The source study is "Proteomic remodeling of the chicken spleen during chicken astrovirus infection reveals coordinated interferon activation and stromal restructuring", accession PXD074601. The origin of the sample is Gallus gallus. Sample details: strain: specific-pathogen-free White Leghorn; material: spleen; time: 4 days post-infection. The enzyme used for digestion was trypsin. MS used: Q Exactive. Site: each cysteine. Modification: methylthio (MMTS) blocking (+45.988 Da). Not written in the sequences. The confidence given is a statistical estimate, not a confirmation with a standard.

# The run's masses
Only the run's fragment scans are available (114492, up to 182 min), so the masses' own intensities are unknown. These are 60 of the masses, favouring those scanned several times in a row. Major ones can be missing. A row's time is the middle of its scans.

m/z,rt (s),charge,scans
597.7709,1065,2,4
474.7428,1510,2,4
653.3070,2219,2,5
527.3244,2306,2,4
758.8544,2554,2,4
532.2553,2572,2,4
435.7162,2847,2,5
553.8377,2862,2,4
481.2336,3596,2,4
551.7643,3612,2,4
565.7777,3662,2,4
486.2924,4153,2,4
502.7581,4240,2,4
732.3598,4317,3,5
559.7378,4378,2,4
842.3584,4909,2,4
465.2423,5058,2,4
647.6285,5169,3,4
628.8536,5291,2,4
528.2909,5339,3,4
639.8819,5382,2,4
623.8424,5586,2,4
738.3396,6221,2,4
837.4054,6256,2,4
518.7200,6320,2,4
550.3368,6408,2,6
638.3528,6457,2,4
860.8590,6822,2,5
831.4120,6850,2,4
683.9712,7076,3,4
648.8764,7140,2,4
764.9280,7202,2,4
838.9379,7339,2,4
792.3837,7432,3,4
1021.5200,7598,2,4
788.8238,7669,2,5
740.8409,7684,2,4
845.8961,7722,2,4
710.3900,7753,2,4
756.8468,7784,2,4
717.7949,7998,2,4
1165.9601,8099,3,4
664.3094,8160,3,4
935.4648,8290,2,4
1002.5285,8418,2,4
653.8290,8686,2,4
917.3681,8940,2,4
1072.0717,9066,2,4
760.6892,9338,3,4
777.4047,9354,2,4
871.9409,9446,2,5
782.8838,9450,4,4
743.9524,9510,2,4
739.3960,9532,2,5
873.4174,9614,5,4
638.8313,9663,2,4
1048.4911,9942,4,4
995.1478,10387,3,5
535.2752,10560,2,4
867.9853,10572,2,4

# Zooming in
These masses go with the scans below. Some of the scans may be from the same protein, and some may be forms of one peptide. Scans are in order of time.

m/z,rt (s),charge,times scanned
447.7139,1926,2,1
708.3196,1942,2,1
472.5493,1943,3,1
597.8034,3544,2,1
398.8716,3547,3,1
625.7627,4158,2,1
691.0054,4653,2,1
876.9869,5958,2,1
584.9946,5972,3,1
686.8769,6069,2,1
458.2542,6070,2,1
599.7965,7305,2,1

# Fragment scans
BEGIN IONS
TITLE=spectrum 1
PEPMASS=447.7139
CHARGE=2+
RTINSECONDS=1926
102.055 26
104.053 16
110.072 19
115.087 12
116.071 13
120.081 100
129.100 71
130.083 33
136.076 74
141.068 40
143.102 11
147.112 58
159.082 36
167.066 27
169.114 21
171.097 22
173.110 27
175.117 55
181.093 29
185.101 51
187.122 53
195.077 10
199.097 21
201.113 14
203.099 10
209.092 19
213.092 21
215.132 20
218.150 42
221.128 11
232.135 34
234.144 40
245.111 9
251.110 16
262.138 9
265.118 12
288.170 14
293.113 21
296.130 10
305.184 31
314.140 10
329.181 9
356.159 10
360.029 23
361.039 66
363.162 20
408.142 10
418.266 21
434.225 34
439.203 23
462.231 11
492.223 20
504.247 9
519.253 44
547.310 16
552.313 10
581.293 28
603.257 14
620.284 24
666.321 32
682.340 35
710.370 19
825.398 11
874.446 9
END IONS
Peaks accounted for:
ion	m/z
F immonium	120.08
y1	147.11
y2	218.15
y6	682.34
y4	434.23
y5	581.29
E immonium	102.06
prec-17^2+	439.20
b2-18	195.08
y3-18	329.18
Call: DPTFSEAK [99%]

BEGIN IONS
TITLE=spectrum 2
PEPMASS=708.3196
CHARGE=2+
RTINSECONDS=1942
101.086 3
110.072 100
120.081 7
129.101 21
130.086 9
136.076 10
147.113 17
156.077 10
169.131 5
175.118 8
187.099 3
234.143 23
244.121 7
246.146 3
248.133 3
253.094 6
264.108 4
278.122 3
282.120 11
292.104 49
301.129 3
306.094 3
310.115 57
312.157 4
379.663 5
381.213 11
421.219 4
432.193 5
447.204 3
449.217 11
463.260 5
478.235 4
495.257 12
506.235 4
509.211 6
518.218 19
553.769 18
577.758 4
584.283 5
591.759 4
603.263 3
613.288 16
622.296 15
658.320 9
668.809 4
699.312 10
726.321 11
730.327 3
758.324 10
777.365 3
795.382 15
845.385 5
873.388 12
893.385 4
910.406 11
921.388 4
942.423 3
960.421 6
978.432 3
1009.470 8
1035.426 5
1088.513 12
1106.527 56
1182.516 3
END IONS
Peaks accounted for:
ion	m/z
H immonium	110.07
b3	310.12
y9	1106.53
b3-18	292.10
y2	234.14
y1-18	129.10
b9^2+	518.22
y9^2+	553.77
y1	147.11
y10-18^2+	613.29
y6	795.38
y10^2+	622.30
y4	495.26
y9-18	1088.51
y3	381.21
y7	910.41
int(DHPV)	449.22
int(PVDHYN)	726.32
a3	282.12
b7	758.32
prec-18^2+	699.31
Y immonium	136.08
y1-17	130.09
y5	658.32
y8	1009.47
F immonium	120.08
int(DH)	253.09
b9-18^2+	509.21
b9	1035.43
b7^2+	379.66
y4-17	478.24
b10^2+	591.76
b5	506.24
y7-17	893.39
b8	921.39
int(PVD)	312.16
y6-18	777.37
a7	730.33
int(HY)	301.13
Call: GDHPVDHYNFSK [99%]

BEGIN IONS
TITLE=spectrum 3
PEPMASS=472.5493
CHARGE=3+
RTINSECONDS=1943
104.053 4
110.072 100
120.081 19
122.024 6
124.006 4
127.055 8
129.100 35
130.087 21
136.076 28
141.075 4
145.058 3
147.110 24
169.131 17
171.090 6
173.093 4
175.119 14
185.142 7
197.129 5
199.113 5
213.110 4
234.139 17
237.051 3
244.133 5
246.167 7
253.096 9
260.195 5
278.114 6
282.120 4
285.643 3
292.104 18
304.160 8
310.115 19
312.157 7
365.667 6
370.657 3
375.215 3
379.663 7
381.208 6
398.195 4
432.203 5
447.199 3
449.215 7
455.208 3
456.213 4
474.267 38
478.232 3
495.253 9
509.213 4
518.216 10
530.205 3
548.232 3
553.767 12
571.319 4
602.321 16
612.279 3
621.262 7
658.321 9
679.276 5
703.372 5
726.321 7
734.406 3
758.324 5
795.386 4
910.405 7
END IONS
The same neutral mass as scan 2, in a different charge state and at about the same time. Shared peaks include that scan's b9^2+, y1, y3, y4, y5, y6, y7 and y9^2+.
Peaks accounted for:
ion	m/z
H immonium	110.07
Y immonium	136.08
y1	147.11
y1-17	130.09
F immonium	120.08
b3	310.12
b3-18	292.10
y9^2+	553.77
b9^2+	518.22
y5	658.32
y4	495.25
y7	910.41
b7^2+	379.66
int(DHPV)	449.22
b6	621.26
int(PVDHYN)	726.32
int(PVD)	312.16
y3	381.21
int(YN)	278.11
b7	758.32
int(PV)	197.13
b9-18^2+	509.21
y6	795.39
a3	282.12
y6^2+	398.20
y4-17	478.23
int(PVDHY)	612.28
y7-17^2+	447.20
a2	145.06
b7-18^2+	370.66
Call: GDHPVDHYNFSK [99%]

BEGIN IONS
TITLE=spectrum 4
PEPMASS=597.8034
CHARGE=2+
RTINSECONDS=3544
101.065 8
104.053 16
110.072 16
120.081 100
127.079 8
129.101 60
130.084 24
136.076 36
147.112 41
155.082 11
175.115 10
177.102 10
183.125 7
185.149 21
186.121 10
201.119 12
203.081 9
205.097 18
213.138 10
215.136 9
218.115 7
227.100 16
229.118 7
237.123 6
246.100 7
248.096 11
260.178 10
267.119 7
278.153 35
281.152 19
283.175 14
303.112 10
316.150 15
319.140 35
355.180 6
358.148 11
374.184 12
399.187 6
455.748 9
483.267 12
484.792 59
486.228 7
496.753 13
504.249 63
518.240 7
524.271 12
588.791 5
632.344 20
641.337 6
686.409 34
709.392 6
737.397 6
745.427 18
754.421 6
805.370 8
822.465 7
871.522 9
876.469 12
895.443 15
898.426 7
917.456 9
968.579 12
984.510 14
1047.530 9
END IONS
Peaks accounted for:
ion	m/z
F immonium	120.08
y4	504.25
y1-18	129.10
y1	147.11
b3	319.14
y2	278.15
y5	632.34
y6	745.43
b2	205.10
M immonium	104.05
int(PE)	227.10
y7	876.47
y9^2+	524.27
int(GNM)	303.11
a2	177.10
y9	1047.53
b8	917.46
Call: FGNMLKPEMK [99%]

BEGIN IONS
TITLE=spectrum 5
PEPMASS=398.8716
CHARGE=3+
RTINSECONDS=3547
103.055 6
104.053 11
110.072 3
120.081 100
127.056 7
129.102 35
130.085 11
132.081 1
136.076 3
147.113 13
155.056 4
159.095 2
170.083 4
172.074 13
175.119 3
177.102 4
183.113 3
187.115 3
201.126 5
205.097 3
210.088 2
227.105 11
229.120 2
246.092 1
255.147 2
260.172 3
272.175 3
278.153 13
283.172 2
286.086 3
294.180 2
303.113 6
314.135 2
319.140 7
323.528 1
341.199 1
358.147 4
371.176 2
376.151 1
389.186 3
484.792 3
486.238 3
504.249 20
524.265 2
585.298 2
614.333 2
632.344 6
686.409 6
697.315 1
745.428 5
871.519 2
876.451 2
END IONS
The same neutral mass as scan 4, in a different charge state and at about the same time. Shared peaks include that scan's b2, b3, y1, y2, y4, y5, y6 and y9^2+.
Peaks accounted for:
ion	m/z
F immonium	120.08
y1-18	129.10
y4	504.25
int(GN)	172.07
y2	278.15
y1	147.11
y1-17	130.09
M immonium	104.05
b3	319.14
y5	632.34
int(GNM)	303.11
y6	745.43
a2	177.10
b2	205.10
y3-18	389.19
y4-18	486.24
y5-18	614.33
y9^2+	524.27
int(NM)	246.09
Call: FGNMLKPEMK [99%]

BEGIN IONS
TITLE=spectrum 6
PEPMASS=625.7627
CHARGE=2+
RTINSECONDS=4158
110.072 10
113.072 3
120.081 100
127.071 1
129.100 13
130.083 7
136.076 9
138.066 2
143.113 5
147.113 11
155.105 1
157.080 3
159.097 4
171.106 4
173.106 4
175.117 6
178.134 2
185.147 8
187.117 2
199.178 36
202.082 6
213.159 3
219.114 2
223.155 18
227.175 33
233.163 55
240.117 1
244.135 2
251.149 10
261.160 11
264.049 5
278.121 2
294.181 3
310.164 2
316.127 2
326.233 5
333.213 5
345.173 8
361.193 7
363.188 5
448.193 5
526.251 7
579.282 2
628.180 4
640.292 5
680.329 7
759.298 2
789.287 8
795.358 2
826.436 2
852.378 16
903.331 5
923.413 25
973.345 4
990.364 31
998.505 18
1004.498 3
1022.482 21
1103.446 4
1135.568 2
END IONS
Peaks accounted for:
ion	m/z
F immonium	120.08
a2	233.16
y8	990.36
b2	261.16
y1	147.11
Y immonium	136.08
y6	789.29
y3-18	345.17
y4	526.25
int(SN)	202.08
y7	903.33
y3	363.19
int(NC)	264.05
y5	640.29
y8-17	973.35
y9	1103.45
Call: FLSNCNYESK [99%]
Apparently also in the isolation window: ILVAGDTMDSVK (2+), giving b2 227.18, y3 333.21, y5 579.28, y6 680.33, y7 795.36, y8 852.38, y9 923.41, y10 1022.48, y11 1135.57

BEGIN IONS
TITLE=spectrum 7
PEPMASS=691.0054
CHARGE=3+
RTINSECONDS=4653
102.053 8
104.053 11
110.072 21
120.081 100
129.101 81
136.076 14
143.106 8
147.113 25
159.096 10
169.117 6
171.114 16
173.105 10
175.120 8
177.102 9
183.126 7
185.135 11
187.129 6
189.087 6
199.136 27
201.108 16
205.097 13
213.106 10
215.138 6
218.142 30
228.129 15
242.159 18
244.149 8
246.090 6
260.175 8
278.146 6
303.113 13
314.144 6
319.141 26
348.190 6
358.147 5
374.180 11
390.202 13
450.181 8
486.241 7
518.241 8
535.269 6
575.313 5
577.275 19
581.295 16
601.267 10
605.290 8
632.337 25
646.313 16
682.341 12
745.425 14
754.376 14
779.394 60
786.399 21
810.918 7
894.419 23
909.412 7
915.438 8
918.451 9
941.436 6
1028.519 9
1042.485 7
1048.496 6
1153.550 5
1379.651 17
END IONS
Peaks accounted for:
ion	m/z
F immonium	120.08
y1-18	129.10
y7	779.39
b3	319.14
y1	147.11
y8	894.42
y12	1379.65
y5	581.30
b11^2+	646.31
y13^2+	754.38
int(GNM)	303.11
b2	205.10
y7^2+	390.20
y6	682.34
M immonium	104.05
int(PEMKD)	601.27
a2	177.10
b4	450.18
int(KPEM)	486.24
y14^2+	810.92
int(NM)	246.09
b9	1048.50
y10	1153.55
Call: FGNMLKPEMKDPTFSEAK via the M+1 peak [99%]

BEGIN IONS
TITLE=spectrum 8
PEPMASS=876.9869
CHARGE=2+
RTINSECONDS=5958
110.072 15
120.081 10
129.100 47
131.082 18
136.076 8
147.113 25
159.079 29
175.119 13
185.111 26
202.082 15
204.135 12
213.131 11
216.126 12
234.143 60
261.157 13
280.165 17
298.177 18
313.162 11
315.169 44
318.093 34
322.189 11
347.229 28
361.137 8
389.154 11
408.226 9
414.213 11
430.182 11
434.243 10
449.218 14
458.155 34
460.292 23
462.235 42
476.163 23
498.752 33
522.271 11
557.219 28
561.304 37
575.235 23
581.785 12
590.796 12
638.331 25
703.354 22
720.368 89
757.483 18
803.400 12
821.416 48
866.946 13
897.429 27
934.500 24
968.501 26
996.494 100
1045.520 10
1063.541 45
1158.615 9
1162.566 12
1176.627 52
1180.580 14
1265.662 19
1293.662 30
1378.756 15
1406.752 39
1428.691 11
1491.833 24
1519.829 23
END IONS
Peaks accounted for:
ion	m/z
b10	996.49
y2	234.14
b14	1406.75
b10^2+	498.75
b13	1293.66
y3	347.23
b9	897.43
a10	968.50
b13-18^2+	638.33
y1	147.11
a15	1491.83
b15	1519.83
a13	1265.66
y7	757.48
int(PSI)	298.18
int(PSI-18)	280.17
a14	1378.76
b12	1180.58
b9^2+	449.22
b12-18^2+	581.79
b12-18	1162.57
b12^2+	590.80
b4	414.21
Call: AGERPPSAMVPSILISK [99%]

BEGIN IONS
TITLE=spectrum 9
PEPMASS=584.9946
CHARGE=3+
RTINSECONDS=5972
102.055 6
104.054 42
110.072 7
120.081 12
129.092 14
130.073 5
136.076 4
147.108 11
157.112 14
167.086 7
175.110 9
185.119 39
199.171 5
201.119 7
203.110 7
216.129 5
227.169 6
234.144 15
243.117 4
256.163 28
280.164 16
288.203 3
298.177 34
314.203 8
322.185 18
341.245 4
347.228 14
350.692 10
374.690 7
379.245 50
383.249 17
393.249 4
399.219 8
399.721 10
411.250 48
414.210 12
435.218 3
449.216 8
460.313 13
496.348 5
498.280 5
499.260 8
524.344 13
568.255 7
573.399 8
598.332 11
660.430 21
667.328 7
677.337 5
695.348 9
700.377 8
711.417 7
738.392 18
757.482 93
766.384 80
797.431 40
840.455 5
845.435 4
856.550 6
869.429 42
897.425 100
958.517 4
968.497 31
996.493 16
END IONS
The same neutral mass as scan 8, at another charge and at about the same time. Recurring here: that scan's b4, b9, b9^2+, b10, y2, y3 and y7.
Peaks accounted for:
ion	m/z
b9	897.43
y7	757.48
b8	766.38
y7^2+	379.25
M immonium	104.05
a9	869.43
int(PSI)	298.18
a10	968.50
y6	660.43
a8	738.39
int(PSI-18)	280.16
b10	996.49
y2	234.14
y3	347.23
int(PSILI)	524.34
y4	460.31
b4	414.21
b7	695.35
y5	573.40
b9^2+	449.22
b8-18^2+	374.69
E immonium	102.06
y8	856.55
b7-18	677.34
Call: AGERPPSAMVPSILISK [99%]
Apparently also in the isolation window: QRVDVLENQVMDFR (3+), giving y2 322.19, b4 499.26, y4 568.26, b5 598.33, y5 667.33, b6 711.42, b7 840.46

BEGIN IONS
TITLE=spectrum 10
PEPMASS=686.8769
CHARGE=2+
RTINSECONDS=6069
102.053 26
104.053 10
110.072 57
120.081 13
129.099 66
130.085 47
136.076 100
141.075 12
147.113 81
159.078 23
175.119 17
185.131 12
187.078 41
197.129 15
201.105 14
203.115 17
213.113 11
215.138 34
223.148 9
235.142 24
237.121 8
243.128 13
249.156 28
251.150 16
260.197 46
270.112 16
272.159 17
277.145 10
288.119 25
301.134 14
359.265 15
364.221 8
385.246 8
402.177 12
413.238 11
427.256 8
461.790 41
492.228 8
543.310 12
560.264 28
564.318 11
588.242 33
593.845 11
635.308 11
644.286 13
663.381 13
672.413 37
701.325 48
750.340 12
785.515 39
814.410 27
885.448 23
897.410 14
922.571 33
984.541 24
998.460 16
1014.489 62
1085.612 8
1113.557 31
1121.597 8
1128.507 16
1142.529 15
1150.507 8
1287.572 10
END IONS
Peaks accounted for:
ion	m/z
Y immonium	136.08
y1	147.11
b9	1014.49
H immonium	110.07
b6	701.33
y1-17	130.09
y2	260.20
y8^2+	461.79
y7	785.52
y8	922.57
b5	588.24
b10	1113.56
b7	814.41
b3	288.12
a2	159.08
b8	885.45
int(HL)	251.15
b3-18	270.11
y3	359.27
int(TYH)	402.18
y10^2+	593.85
int(IAEV)	413.24
int(LIAE)	427.26
Call: GETYHLIAEVLK [99%]

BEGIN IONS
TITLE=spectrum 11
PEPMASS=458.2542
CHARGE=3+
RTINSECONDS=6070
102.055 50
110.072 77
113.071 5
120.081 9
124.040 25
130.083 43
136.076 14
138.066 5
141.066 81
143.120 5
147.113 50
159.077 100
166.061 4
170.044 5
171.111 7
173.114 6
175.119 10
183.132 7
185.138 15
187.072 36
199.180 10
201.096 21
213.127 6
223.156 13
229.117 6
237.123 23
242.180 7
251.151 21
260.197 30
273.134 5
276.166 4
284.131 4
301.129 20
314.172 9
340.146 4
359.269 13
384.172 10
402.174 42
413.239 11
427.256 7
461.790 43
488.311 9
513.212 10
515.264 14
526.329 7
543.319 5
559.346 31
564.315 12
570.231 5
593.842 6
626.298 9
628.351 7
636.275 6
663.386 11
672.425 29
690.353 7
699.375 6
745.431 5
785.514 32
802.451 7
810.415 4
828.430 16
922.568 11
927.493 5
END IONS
The same neutral mass as scan 10, at another charge and at about the same time. Recurring here: that scan's y1, y2, y3, y7, y8, y8^2+ and y10^2+.
Peaks accounted for:
ion	m/z
a2	159.08
H immonium	110.07
E immonium	102.06
y1	147.11
y8^2+	461.79
int(TYH)	402.17
b2	187.07
y7	785.51
y5	559.35
y2	260.20
y6	672.43
int(HL)	251.15
int(YH)	301.13
Y immonium	136.08
int(TYHL)	515.26
int(HL-28)	223.16
y3	359.27
y8	922.57
int(IAEV)	413.24
y4	488.31
int(IAE)	314.17
int(LIAE)	427.26
y10^2+	593.84
int(EV)	229.12
int(YH-28)	273.13
y9^2+	543.32
b5-18	570.23
Call: GETYHLIAEVLK [99%]

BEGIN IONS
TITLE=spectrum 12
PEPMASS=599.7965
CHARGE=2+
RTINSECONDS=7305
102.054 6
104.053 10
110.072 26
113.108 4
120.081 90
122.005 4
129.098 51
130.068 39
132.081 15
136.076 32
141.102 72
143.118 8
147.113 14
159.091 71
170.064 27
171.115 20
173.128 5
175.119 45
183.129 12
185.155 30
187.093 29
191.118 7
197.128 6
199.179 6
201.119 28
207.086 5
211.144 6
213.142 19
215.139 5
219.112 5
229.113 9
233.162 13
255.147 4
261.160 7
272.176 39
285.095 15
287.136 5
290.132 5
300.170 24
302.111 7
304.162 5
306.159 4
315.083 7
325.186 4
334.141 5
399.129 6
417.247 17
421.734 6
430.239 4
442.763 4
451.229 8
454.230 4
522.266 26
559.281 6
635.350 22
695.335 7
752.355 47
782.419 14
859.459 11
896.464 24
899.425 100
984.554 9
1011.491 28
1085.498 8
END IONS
Peaks accounted for:
ion	m/z
y7	899.43
F immonium	120.08
W immonium	159.09
y6	752.36
y1	175.12
a2	272.18
Y immonium	136.08
b2	300.17
y3	417.25
y8	1085.50
y5	695.34
E immonium	102.05
y2	304.16
y2-17	287.14
Call: LWFGYDLER [99%]

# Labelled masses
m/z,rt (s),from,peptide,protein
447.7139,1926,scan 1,DPTFSEAK,GGT5
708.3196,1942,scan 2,GDHPVDHYNFSK,GGT5
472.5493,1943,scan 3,GDHPVDHYNFSK,GGT5
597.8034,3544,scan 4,FGNMLKPEMK,GGT5
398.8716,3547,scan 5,FGNMLKPEMK,GGT5
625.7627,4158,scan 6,FLSNCNYESK,GGT5
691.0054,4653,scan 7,FGNMLKPEMKDPTFSEAK via the M+1 peak,GGT5
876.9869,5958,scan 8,AGERPPSAMVPSILISK,GGT5
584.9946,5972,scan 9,AGERPPSAMVPSILISK,GGT5
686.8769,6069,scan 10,GETYHLIAEVLK,GGT5
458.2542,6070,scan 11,GETYHLIAEVLK,GGT5
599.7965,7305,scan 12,LWFGYDLER,GGT5

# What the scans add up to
- Scans 1, 2, 3, 4, 5, 6, 7, 8, 9, 10, 11 and 12: 8 peptides of Glutathione hydrolase (GGT5, A0A8V1AD56). These scans cover residues 426-455, 478-499, 553-569 and 596-604 of its 674 residues.